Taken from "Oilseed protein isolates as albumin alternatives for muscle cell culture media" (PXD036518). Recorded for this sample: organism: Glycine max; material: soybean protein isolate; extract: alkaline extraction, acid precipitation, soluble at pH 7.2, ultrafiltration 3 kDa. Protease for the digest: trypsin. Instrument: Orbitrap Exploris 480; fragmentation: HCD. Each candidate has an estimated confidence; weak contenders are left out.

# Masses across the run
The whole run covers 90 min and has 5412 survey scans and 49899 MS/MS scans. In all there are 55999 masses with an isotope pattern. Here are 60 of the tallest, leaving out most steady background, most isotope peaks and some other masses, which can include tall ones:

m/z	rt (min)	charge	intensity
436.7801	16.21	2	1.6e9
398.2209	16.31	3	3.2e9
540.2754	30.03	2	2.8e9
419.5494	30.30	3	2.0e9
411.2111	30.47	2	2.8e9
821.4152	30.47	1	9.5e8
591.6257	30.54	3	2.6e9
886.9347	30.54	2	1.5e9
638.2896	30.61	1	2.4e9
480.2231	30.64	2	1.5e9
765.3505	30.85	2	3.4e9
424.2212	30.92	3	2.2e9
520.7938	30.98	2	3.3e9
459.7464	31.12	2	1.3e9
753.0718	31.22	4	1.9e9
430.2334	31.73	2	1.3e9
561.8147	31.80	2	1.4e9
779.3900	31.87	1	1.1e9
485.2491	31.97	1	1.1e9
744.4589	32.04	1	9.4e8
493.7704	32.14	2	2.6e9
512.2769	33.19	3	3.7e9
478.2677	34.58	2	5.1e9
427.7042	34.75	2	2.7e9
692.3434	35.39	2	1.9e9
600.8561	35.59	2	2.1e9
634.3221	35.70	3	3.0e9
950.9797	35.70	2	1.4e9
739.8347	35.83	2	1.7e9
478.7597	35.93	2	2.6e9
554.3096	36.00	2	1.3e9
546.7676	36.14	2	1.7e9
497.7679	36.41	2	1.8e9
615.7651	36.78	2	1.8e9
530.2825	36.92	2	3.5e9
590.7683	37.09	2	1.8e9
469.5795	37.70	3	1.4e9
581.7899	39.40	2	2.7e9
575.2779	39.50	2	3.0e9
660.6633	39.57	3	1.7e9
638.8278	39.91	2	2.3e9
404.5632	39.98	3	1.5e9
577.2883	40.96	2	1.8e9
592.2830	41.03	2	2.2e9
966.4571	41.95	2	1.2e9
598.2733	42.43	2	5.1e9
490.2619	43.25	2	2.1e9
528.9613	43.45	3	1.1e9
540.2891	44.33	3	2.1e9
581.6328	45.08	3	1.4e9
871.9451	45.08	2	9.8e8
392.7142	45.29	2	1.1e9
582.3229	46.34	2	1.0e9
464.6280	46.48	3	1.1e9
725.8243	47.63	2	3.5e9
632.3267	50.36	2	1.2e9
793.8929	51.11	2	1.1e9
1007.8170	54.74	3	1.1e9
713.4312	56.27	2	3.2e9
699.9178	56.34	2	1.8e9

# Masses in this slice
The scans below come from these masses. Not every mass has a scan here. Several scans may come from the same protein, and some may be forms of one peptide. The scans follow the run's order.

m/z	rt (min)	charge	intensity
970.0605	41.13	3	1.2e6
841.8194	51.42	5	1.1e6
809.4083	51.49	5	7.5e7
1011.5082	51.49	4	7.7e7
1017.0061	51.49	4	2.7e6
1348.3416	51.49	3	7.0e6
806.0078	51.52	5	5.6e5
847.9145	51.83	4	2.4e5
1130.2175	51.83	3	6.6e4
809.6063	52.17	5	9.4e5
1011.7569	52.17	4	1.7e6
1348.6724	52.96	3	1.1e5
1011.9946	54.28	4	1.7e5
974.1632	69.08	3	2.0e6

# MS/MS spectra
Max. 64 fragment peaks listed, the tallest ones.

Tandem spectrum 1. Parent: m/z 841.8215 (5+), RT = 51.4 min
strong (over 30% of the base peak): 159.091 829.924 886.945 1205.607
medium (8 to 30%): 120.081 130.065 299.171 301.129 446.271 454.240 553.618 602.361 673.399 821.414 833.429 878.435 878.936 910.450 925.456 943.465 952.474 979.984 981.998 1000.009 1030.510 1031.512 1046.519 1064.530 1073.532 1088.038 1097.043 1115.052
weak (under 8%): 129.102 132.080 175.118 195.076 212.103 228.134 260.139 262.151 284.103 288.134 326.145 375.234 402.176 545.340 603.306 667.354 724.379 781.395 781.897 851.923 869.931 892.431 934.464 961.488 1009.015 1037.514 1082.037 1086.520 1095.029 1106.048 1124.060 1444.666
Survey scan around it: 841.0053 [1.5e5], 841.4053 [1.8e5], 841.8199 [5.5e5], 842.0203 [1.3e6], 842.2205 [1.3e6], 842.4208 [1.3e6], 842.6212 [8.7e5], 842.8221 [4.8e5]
Best match: LNALK[Hex]PDNRIESEGGFIETWNPNNKPFQC[Carbamidomethyl]AGVALSR, probability 30%
From: Glycinin G2 (GY2, P04405) (or a close relative), if the peptide is right
Ions assigned: 175.12 y1+ +R, 262.15 y2+ +S, 375.23 y3+ +L, 446.27 y4+ +A, 545.34 y5+ +V, 602.36 y6+ +G, 673.40 y7+ +A, 833.43 y8+ +C[Carbamidomethyl], 961.49 y9+ +Q, 1205.61 y11+ +PF, 603.31 y11++, 667.35 y12++ +K, 724.38 y13++ +N, 781.40 y14++ +N, 829.92 y15++ +P, 553.62 y15+++, 886.95 y16++ +N, 979.98 y17++ +W, 1030.51 y18++ +T, 1095.03 y19++ +E, 228.13 b2+ +LN, 299.17 b3+ +A, 878.94 b15++, 952.47 b16++ +F, 1009.02 b17++ +I, 1073.53 b18++ +E, 1124.06 b19++ +T, 821.41 y15-NH3++, 878.44 y16-NH3++, 1086.52 y19-NH3++, 869.93 b15-H2O++, 1000.01 b17-H2O++, 1064.53 b18-H2O++, 1115.05 b19-H2O++, 212.10 internal NP, 260.14 internal TW-CO, 288.13 internal TW, 301.13 internal WN, 326.15 internal NPN, 402.18 internal TWN, 454.24 internal PNNK, 120.08 immonium F, 159.09 immonium W, 781.90 y14++ isotope

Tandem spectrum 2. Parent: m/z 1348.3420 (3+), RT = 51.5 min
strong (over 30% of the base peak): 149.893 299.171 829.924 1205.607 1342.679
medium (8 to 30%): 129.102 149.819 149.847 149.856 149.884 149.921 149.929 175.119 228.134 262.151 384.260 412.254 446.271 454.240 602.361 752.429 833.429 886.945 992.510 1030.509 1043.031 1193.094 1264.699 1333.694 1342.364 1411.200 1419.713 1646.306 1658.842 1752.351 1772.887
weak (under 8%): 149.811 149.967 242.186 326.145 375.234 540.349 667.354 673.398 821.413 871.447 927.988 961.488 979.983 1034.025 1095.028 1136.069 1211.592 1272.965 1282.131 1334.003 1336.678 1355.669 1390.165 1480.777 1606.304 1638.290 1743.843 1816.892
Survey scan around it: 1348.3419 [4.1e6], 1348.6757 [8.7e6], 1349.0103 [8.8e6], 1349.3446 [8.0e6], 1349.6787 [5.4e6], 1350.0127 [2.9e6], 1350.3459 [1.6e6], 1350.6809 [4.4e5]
Best match: LNALKPDNRIESEGGFIETWNPNNKPFQC[Carbamidomethyl]AGVALSR, probability 99%
From: Glycinin G2 (GY2, P04405) (or a close relative)
Ions assigned: 175.12 y1+ +R, 262.15 y2+ +S, 375.23 y3+ +L, 446.27 y4+ +A, 602.36 y6+ +GV, 673.40 y7+ +A, 833.43 y8+ +C[Carbamidomethyl], 961.49 y9+ +Q, 1205.61 y11+ +PF, 1333.69 y12+ +K, 667.35 y12++, 1658.84 y15+ +PNN, 829.92 y15++, 1772.89 y16+ +N, 886.95 y16++, 979.98 y17++ +W, 1030.51 y18++ +T, 1095.03 y19++ +E, 1282.13 y23++, 1390.17 y25++ +SE, 1646.31 y29++, 1752.35 y31++ +PD, 228.13 b2+ +LN, 299.17 b3+ +A, 412.25 b4+ +L, 540.35 b5+ +K, 752.43 b7+ +PD, 1264.70 b11+, 1480.78 b13+ +SE, 871.45 b16++ +GGF, 927.99 b17++ +I, 992.51 b18++ +E, 1043.03 b19++ +T, 1136.07 b20++ +W, 1193.09 b21++ +N, 1355.67 b24++ +PNN, 1419.71 b25++ +K, 821.41 y15-NH3++, 1034.03 b19-H2O++, 1411.20 b25-NH3++, 384.26 a4+, 1342.68 prec-NH3+++, 242.19 internal LK, 326.15 internal NPN, 454.24 internal PNNK

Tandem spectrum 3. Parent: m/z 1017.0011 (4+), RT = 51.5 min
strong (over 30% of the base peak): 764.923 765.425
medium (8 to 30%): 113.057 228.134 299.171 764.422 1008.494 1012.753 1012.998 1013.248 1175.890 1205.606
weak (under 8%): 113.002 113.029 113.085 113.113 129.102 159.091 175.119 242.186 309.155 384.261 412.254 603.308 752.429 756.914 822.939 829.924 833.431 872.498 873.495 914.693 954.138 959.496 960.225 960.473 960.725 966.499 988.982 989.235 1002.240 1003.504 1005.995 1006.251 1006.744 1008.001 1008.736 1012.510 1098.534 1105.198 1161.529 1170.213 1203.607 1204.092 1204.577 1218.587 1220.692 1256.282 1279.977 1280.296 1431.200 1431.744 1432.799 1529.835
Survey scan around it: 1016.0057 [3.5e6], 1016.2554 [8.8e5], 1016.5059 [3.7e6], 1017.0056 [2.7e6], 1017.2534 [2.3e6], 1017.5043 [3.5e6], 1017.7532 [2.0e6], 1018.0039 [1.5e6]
Best match: LNALKPDNRIESEGGFIETWNPNNKPFQC[Carbamidomethyl]AGVALSR plus a sodium ion in place of a proton (+21.982 Da), site not determined, probability 40%
From: Glycinin G2 (GY2, P04405) (or a close relative), if the peptide is right
Ions assigned: 175.12 y1+ +R, 833.43 y8+, 1205.61 y11+ +PFQ, 603.31 y11++, 829.92 y15++, 1105.20 y29+++, 1175.89 y31+++ +PD, 1218.59 y32+++ +K, 1256.28 y33+++ +L, 960.23 y34++++ +A, 228.13 b2+ +LN, 299.17 b3+ +A, 412.25 b4+ +L, 752.43 b7+ +KPD, 1003.50 b18++, 1204.09 b21++ +TWN, 954.14 b25+++, 384.26 a4+, 1012.51 prec-H2O++++, 1012.75 prec-NH3++++, 159.09 immonium W, 960.47 y34++++ isotope, 960.73 y34++++ 2nd isotope, 1013.00 prec-NH3++++ isotope, 1013.25 prec-NH3++++ 2nd isotope

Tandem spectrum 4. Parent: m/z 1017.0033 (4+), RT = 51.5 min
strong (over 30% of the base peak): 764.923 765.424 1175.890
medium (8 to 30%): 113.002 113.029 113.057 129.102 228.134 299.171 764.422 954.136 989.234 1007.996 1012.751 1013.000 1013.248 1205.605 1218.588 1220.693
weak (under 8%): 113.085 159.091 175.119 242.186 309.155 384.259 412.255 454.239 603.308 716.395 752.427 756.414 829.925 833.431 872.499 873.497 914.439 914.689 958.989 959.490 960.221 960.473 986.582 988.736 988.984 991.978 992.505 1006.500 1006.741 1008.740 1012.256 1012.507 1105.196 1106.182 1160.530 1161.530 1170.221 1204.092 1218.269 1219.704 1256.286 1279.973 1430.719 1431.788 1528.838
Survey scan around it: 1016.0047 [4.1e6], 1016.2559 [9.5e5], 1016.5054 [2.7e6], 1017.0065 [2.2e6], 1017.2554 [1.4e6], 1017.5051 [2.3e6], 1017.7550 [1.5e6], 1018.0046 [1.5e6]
Best match: LNALKPDNRIESEGGFIETWNPNNKPFQC[Carbamidomethyl]AGVALSR with a sodium ion in place of a proton (+21.982 Da); the site is not settled, probability 40%
From: Glycinin G2 (GY2, P04405) (or a close relative), if the peptide is right
Ions assigned: 175.12 y1+ +R, 833.43 y8+, 1205.61 y11+ +PFQ, 603.31 y11++, 829.93 y15++, 1105.20 y29+++, 1175.89 y31+++ +PD, 1218.59 y32+++ +K, 1256.29 y33+++ +L, 1279.97 y34+++ +A, 960.22 y34++++, 988.74 y35++++ +N, 228.13 b2+ +LN, 299.17 b3+ +A, 412.26 b4+ +L, 752.43 b7+ +KPD, 1204.09 b21++, 954.14 b25+++, 384.26 a4+, 1012.51 prec-H2O++++, 1012.75 prec-NH3++++, 454.24 internal PNNK, 159.09 immonium W, 960.47 y34++++ isotope, 988.98 y35++++ isotope, 989.23 y35++++ 2nd isotope, 1013.00 prec-NH3++++ isotope, 1013.25 prec-NH3++++ 2nd isotope

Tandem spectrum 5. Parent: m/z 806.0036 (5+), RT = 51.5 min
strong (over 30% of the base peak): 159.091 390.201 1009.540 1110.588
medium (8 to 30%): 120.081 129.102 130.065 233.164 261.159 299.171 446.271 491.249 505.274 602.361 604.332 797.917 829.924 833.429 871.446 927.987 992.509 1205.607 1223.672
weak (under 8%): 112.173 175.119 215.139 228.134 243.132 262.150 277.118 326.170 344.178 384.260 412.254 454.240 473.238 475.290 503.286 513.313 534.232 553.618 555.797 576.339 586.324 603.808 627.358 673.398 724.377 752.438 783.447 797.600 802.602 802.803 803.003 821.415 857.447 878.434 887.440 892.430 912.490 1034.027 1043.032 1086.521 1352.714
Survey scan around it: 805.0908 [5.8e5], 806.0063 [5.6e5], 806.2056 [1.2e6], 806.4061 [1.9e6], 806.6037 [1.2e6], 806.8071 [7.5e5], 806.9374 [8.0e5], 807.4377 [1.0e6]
Relative to scan 2, this peptide measures about 17.02 Da lighter. The peaks in common include scan 2's y1+, y2+, y4+, y6+, y7+, y8+, y11+ and y15++. Moved by the same mass, divided by the ion's charge: that scan's y16++ to 878.43, y19++ to 1086.52.
Best match: LNALKPDNRIESEGGFIETWN[Ammonia-loss]PNNKPFQC[Carbamidomethyl]AGVALSR, probability 55%; or LNALKPDNRIESEGGFIETWNPN[Ammonia-loss]NKPFQC[Carbamidomethyl]AGVALSR, probability 15%
The fragments leave the site open.
From: Glycinin G2 (GY2, P04405) (or a close relative), if the peptide is right
Ions assigned, taking the likeliest candidate: 175.12 y1+ +R, 262.15 y2+ +S, 446.27 y4+ +AL, 602.36 y6+ +GV, 673.40 y7+ +A, 833.43 y8+ +C[Carbamidomethyl], 1205.61 y11+ +PFQ, 724.38 y13++ +NK, 829.92 y15++ +PN, 553.62 y15+++, 878.43 y16++ +N[Ammonia-loss], 1086.52 y19++ +ETW, 892.43 y24+++, 228.13 b2+ +LN, 299.17 b3+ +A, 412.25 b4+ +L, 797.92 b15++, 871.45 b16++ +F, 927.99 b17++ +I, 992.51 b18++ +E, 1043.03 b19++ +T, 821.42 y15-NH3++, 1034.03 b19-H2O++, 384.26 a4+, 802.60 prec-NH3^5, 215.14 internal IE-CO, 233.16 internal FI-CO, 243.13 internal IE, 261.16 internal FI, 326.17 internal IET-H2O, 344.18 internal IET, 390.20 internal FIE, 454.24 internal PNNK, 491.25 internal FIET, 120.08 immonium F, 159.09 immonium W, 802.80 prec-NH3^5 isotope, 803.00 prec-NH3^5 2nd isotope

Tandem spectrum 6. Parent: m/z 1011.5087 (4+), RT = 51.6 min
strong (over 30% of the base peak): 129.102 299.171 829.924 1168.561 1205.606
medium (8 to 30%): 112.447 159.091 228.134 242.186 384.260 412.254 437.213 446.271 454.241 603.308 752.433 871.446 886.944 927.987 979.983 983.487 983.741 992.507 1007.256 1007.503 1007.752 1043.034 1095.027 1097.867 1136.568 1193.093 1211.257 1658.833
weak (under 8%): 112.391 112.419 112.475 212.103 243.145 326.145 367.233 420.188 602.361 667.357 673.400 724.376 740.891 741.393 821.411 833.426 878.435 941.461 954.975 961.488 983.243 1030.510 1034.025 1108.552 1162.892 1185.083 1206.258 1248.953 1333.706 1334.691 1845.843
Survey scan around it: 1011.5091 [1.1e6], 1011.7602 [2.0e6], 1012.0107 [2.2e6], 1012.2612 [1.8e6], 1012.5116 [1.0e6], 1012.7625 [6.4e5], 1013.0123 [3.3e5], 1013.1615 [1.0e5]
The same neutral mass as scan 2, at another charge and at about the same time. Recurring here: scan 2's y12+, y12++, y15+, y15++, y16++, y17++, y18++ and y19++.
Best match: LNALKPDNRIESEGGFIETWNPNNKPFQC[Carbamidomethyl]AGVALSR, probability 99%
From: Glycinin G2 (GY2, P04405) (or a close relative)
Ions assigned: 446.27 y4+, 602.36 y6+ +GV, 673.40 y7+ +A, 833.43 y8+ +C[Carbamidomethyl], 961.49 y9+ +Q, 1108.55 y10+ +F, 1205.61 y11+ +P, 603.31 y11++, 1333.71 y12+ +K, 667.36 y12++, 724.38 y13++ +N, 1658.83 y15+ +PN, 829.92 y15++, 886.94 y16++ +N, 979.98 y17++ +W, 1030.51 y18++ +T, 1095.03 y19++ +E, 1097.87 y29+++, 1168.56 y31+++ +PD, 1211.26 y32+++ +K, 1248.95 y33+++ +L, 983.24 y35++++ +NA, 228.13 b2+ +LN, 299.17 b3+ +A, 412.25 b4+ +L, 752.43 b7+ +KPD, 740.89 b13++, 871.45 b16++ +GGF, 927.99 b17++ +I, 992.51 b18++ +E, 1043.03 b19++ +T, 1193.09 b21++ +WN, 821.41 y15-NH3++, 878.44 y16-NH3++, 1334.69 b12-NH3+, 1034.03 b19-H2O++, 384.26 a4+, 1007.26 prec-NH3++++, 212.10 internal NP, 242.19 internal LK, 243.15 internal NK, 326.15 internal NPN, 454.24 internal PNNK, 159.09 immonium W, 741.39 b13++ isotope, 983.49 y35++++ isotope, 983.74 y35++++ 2nd isotope, 1007.50 prec-NH3++++ isotope, 1007.75 prec-NH3++++ 2nd isotope

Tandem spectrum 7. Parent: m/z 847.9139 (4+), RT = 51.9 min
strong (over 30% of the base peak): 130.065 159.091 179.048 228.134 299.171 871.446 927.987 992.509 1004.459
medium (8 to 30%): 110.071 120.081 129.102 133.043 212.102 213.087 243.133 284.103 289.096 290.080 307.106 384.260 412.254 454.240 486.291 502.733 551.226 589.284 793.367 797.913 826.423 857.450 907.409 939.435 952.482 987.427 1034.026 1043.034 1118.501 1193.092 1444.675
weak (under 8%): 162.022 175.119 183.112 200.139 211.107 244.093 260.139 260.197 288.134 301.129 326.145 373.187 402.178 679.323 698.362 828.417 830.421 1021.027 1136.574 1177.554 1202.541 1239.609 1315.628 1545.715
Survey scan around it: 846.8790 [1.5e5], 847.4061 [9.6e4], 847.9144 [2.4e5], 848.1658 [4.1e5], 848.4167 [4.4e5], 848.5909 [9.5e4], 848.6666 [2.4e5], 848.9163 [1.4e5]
Compared with scan 2, the neutral mass is about 654.38 Da lighter. Recurring here: that scan's b2+, b3+, b4+, b16++, b17++, b18++, b19++ and b21++. Moved by the same mass: that scan's y8+ to 179.05 (y1+ here), y9+ to 307.11 (y2+ here), y11+ to 551.23 (y4+ here), y12+ to 679.32 (y5+ here), y15+ to 1004.46 (y8+ here).
Best match: LNALKPDNRIESEGGFIETWNPNNKPFQC[Carbamidomethyl], probability 99%
From: Glycinin G2 (GY2, P04405) (or a close relative)
Ions assigned: 179.05 y1+ +C[Carbamidomethyl], 307.11 y2+ +Q, 551.23 y4+ +PF, 679.32 y5+ +K, 793.37 y6+ +N, 907.41 y7+ +N, 1004.46 y8+ +P, 502.73 y8++, 1118.50 y9+ +N, 228.13 b2+ +LN, 299.17 b3+ +A, 412.25 b4+ +L, 797.91 b15++, 871.45 b16++ +F, 927.99 b17++ +I, 992.51 b18++ +E, 1043.03 b19++ +T, 1193.09 b21++ +WN, 289.10 y2-H2O+, 290.08 y2-NH3+, 987.43 y8-NH3+, 211.11 b2-NH3+, 1034.03 b19-H2O++, 200.14 a2+, 384.26 a4+, 212.10 internal NP, 213.09 internal PD, 243.13 internal IE, 244.09 internal EGG, 260.14 internal TW-CO, 288.13 internal TW, 301.13 internal WN, 326.15 internal NPN, 373.19 internal PFQ, 402.18 internal TWN, 454.24 internal PNNK, 698.36 internal PNNKPF, 120.08 immonium F, 133.04 immonium C(cam), 159.09 immonium W

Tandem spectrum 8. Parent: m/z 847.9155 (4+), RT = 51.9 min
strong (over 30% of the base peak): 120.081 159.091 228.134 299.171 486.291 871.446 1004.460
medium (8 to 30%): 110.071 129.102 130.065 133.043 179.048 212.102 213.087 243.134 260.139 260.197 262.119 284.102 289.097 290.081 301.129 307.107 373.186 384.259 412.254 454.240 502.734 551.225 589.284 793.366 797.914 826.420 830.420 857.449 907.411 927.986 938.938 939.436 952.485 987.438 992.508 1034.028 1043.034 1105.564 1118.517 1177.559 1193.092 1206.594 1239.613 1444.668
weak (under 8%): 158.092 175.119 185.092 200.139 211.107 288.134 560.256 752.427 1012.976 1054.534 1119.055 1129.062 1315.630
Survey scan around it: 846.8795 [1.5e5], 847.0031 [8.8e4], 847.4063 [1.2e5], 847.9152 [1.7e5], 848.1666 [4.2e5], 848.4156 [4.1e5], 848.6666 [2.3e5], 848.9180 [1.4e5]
Same precursor as scan 7 and at about the same time. Shared peaks include scan 7's b21++, y1+, y2+, y4+, y6+, y7+, y8+ and y8++.
Best match: LNALKPDNRIESEGGFIETWNPNNKPFQC[Carbamidomethyl], probability 99%
From: Glycinin G2 (GY2, P04405) (or a close relative)
Ions assigned: 179.05 y1+ +C[Carbamidomethyl], 307.11 y2+ +Q, 551.23 y4+ +PF, 793.37 y6+ +NK, 907.41 y7+ +N, 1004.46 y8+ +P, 502.73 y8++, 228.13 b2+ +LN, 299.17 b3+ +A, 412.25 b4+ +L, 752.43 b7+ +KPD, 797.91 b15++, 871.45 b16++ +F, 927.99 b17++ +I, 992.51 b18++ +E, 1043.03 b19++ +T, 1193.09 b21++ +WN, 289.10 y2-H2O+, 290.08 y2-NH3+, 987.44 y8-NH3+, 211.11 b2-NH3+, 1034.03 b19-H2O++, 200.14 a2+, 384.26 a4+, 185.09 internal PD-CO, 212.10 internal NP, 213.09 internal PD, 243.13 internal IE, 260.14 internal TW-CO, 262.12 internal GGF, 288.13 internal TW, 301.13 internal WN, 373.19 internal PFQ, 454.24 internal PNNK, 120.08 immonium F, 133.04 immonium C(cam), 159.09 immonium W

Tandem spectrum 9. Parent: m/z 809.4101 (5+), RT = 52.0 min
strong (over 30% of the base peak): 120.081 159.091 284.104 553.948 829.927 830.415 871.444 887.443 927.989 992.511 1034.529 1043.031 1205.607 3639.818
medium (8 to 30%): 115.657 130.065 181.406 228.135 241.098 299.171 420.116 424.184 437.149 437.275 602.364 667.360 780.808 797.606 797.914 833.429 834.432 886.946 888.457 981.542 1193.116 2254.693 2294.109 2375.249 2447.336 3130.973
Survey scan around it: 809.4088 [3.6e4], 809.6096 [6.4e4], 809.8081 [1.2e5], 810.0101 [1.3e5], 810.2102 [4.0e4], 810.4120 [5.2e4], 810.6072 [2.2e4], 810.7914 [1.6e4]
Same neutral mass as scan 6, in a different charge state and at about the same time. The peaks in common include scan 6's b18++, b19++, y6+, y8+, y11+, y12++, y15++ and y16++.
Best match: LNALKPDNRIESEGGFIETWNPNNKPFQC[Carbamidomethyl]AGVALSR, probability 90%
From: Glycinin G2 (GY2, P04405) (or a close relative)
Ions assigned: 602.36 y6+, 833.43 y8+ +C[Carbamidomethyl]A, 1205.61 y11+ +PFQ, 667.36 y12++ +K, 829.93 y15++ +PNN, 886.95 y16++ +N, 228.14 b2+ +LN, 299.17 b3+ +A, 797.91 b15++, 871.44 b16++ +F, 927.99 b17++ +I, 992.51 b18++ +E, 1043.03 b19++ +T, 1034.53 b19-NH3++, 120.08 immonium F, 159.09 immonium W, 834.43 y8+ isotope

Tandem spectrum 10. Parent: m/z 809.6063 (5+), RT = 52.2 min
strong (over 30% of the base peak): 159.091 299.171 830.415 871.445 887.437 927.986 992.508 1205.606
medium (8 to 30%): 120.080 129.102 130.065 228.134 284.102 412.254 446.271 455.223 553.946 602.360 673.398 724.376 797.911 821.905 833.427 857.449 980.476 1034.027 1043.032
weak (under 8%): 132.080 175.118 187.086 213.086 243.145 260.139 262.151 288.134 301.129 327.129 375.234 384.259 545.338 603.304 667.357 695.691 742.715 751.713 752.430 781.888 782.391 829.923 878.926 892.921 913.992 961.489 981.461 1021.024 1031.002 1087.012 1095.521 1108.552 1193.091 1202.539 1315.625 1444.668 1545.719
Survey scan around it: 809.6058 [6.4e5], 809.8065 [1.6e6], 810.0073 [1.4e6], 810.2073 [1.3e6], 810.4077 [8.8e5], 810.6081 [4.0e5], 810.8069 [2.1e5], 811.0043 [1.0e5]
Compared with scan 9, this peptide measures about 0.98 Da heavier. The peaks in common include that scan's b16++, b17++, b18++, b19++, y6+, y8+, y11+ and y12++. Shifted by that mass, divided by the ion's charge: scan 9's y15++ to 830.42, y16++ to 887.44.
Best match: LNALKPDNRIESEGGFIETWNPN[Deamidated]NKPFQC[Carbamidomethyl]AGVALSR, probability 85%; or LNALKPDNRIESEGGFIETWNPNN[Deamidated]KPFQC[Carbamidomethyl]AGVALSR, probability 10%
The fragments leave the site open.
From: Glycinin G2 (GY2, P04405) (or a close relative)
Ions assigned, taking the likeliest candidate: 175.12 y1+ +R, 262.15 y2+ +S, 375.23 y3+ +L, 446.27 y4+ +A, 545.34 y5+ +V, 602.36 y6+ +G, 673.40 y7+ +A, 833.43 y8+ +C[Carbamidomethyl], 961.49 y9+ +Q, 1108.55 y10+ +F, 1205.61 y11+ +P, 603.30 y11++, 667.36 y12++ +K, 724.38 y13++ +N, 781.89 y14++ +N[Deamidated], 830.42 y15++ +P, 553.95 y15+++, 887.44 y16++ +N, 980.48 y17++ +W, 1031.00 y18++ +T, 1095.52 y19++ +E, 228.13 b2+ +LN, 299.17 b3+ +A, 412.25 b4+ +L, 752.43 b7+ +KPD, 797.91 b15++, 871.45 b16++ +F, 927.99 b17++ +I, 992.51 b18++ +E, 1043.03 b19++ +T, 695.69 b19+++, 1193.09 b21++ +WN, 821.91 y15-NH3++, 878.93 y16-NH3++, 1087.01 y19-NH3++, 1034.03 b19-H2O++, 384.26 a4+, 213.09 internal PD, 243.15 internal NK, 260.14 internal TW-CO, 288.13 internal TW, 301.13 internal WN, 327.13 internal PDN, 455.22 internal KPDN, 120.08 immonium F, 159.09 immonium W, 782.39 y14++ isotope

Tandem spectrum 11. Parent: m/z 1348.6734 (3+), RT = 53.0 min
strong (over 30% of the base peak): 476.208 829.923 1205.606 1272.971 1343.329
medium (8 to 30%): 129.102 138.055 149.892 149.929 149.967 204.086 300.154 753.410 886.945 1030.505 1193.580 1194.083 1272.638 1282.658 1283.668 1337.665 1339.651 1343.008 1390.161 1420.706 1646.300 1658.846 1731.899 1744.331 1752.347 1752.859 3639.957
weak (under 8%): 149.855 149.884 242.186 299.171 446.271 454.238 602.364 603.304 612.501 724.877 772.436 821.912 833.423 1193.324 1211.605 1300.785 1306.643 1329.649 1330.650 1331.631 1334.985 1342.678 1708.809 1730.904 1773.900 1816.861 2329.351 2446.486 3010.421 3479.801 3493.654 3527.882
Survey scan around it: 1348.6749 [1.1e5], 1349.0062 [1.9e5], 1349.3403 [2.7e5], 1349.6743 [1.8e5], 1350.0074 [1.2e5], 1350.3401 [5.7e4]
The same neutral mass as scan 10, at another charge. A modification may sit on another residue here, which would move the fragments between the two sites. Recurring here: that scan's y4+, y6+, y8+, y11+ and y11++.
Best match: LN[Deamidated]ALKPDNRIESEGGFIETWNPNNKPFQC[Carbamidomethyl]AGVALSR, probability 85%
From: Glycinin G2 (GY2, P04405) (or a close relative)
Ions assigned: 446.27 y4+, 602.36 y6+ +GV, 833.42 y8+ +C[Carbamidomethyl]A, 1205.61 y11+ +PFQ, 603.30 y11++, 1658.85 y15+, 829.92 y15++, 886.95 y16++ +N, 1030.51 y18++ +TW, 1390.16 y25++, 1646.30 y29++, 1752.35 y31++ +PD, 1272.64 y34+++ +ALK, 300.15 b3+ +LN[Deamidated]A, 753.41 b7+, 1193.58 b21++, 1342.68 prec-H2O+++, 1343.01 prec-NH3+++, 299.17 internal AGVA, 454.24 internal PNNK, 1194.08 b21++ isotope, 1272.97 y34+++ isotope, 1752.86 y31++ isotope

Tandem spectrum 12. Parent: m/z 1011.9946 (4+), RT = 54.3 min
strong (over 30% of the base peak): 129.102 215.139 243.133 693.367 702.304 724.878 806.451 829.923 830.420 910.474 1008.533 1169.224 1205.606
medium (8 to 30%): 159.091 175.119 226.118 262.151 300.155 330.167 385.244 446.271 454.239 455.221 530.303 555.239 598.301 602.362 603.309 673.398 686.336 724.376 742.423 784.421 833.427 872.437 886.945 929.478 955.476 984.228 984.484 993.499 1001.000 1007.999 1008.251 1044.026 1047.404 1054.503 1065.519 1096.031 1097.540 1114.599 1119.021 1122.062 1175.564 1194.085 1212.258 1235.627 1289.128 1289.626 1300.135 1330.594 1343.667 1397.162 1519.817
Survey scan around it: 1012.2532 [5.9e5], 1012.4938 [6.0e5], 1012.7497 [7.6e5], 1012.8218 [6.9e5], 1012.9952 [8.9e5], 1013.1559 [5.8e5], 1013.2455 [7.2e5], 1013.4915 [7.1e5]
Compared with scan 11, the neutral mass is about 0.95 Da heavier. The peaks in common include scan 11's b3+, y4+, y6+, y8+, y11+, y11++, y15++ and y16++.
Best match: LN[Deamidated]ALKPDN[Deamidated]RIESEGGFIETWNPNNKPFQC[Carbamidomethyl]AGVALSR, probability 90%
From: Glycinin G2 (GY2, P04405) (or a close relative)
Ions assigned: 175.12 y1+ +R, 262.15 y2+ +S, 446.27 y4+ +AL, 602.36 y6+ +GV, 673.40 y7+ +A, 833.43 y8+ +C[Carbamidomethyl], 1205.61 y11+ +PFQ, 603.31 y11++, 724.38 y13++ +NK, 829.92 y15++ +PN, 886.95 y16++ +N, 300.16 b3+ +LN[Deamidated]A, 872.44 b16++, 993.50 b18++ +IE, 1044.03 b19++ +T, 1194.09 b21++ +WN, 984.48 b18-H2O++, 330.17 internal IES, 454.24 internal PNNK, 159.09 immonium W, 724.88 y13++ isotope, 830.42 y15++ isotope

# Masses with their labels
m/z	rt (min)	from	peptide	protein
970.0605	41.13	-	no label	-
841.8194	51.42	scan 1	LNALK[Hex]PDNRIESEGGFIETWNPNNKPFQC[Carbamidomethyl]AGVALSR (only a guess)	GY2 (or a close relative), if the peptide is right
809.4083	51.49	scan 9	LNALKPDNRIESEGGFIETWNPNNKPFQC[Carbamidomethyl]AGVALSR	GY2 (or a close relative)
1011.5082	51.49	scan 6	LNALKPDNRIESEGGFIETWNPNNKPFQC[Carbamidomethyl]AGVALSR	GY2 (or a close relative)
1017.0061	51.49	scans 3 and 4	LNALKPDNRIESEGGFIETWNPNNKPFQC[Carbamidomethyl]AGVALSR with a sodium ion in place of a proton (+21.982 Da); the site is not settled (only a guess)	GY2 (or a close relative), if the peptide is right
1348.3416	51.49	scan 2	LNALKPDNRIESEGGFIETWNPNNKPFQC[Carbamidomethyl]AGVALSR	GY2 (or a close relative)
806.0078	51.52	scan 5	LNALKPDNRIESEGGFIETWN[Ammonia-loss]PNNKPFQC[Carbamidomethyl]AGVALSR (uncertain)	GY2 (or a close relative), if the peptide is right
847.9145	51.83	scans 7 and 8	LNALKPDNRIESEGGFIETWNPNNKPFQC[Carbamidomethyl]	GY2 (or a close relative)
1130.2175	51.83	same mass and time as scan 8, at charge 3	LNALKPDNRIESEGGFIETWNPNNKPFQC[Carbamidomethyl]	GY2 (or a close relative)
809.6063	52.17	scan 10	LNALKPDNRIESEGGFIETWNPN[Deamidated]NKPFQC[Carbamidomethyl]AGVALSR (site uncertain)	GY2 (or a close relative)
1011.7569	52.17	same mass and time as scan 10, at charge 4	LNALKPDNRIESEGGFIETWNPN[Deamidated]NKPFQC[Carbamidomethyl]AGVALSR (site uncertain)	GY2 (or a close relative)
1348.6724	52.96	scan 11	LN[Deamidated]ALKPDNRIESEGGFIETWNPNNKPFQC[Carbamidomethyl]AGVALSR	GY2 (or a close relative)
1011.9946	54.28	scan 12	LN[Deamidated]ALKPDN[Deamidated]RIESEGGFIETWNPNNKPFQC[Carbamidomethyl]AGVALSR	GY2 (or a close relative)
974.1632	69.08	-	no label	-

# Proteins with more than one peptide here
- Scans 2, 6, 7, 8, 9, 10, 11 and 12: 2 peptides of Glycinin G2 (GY2, P04405). These scans cover residues 33-68 of its 485 residues. Each could also come from a close relative. Scans 1, 3, 4 and 5 may belong here too.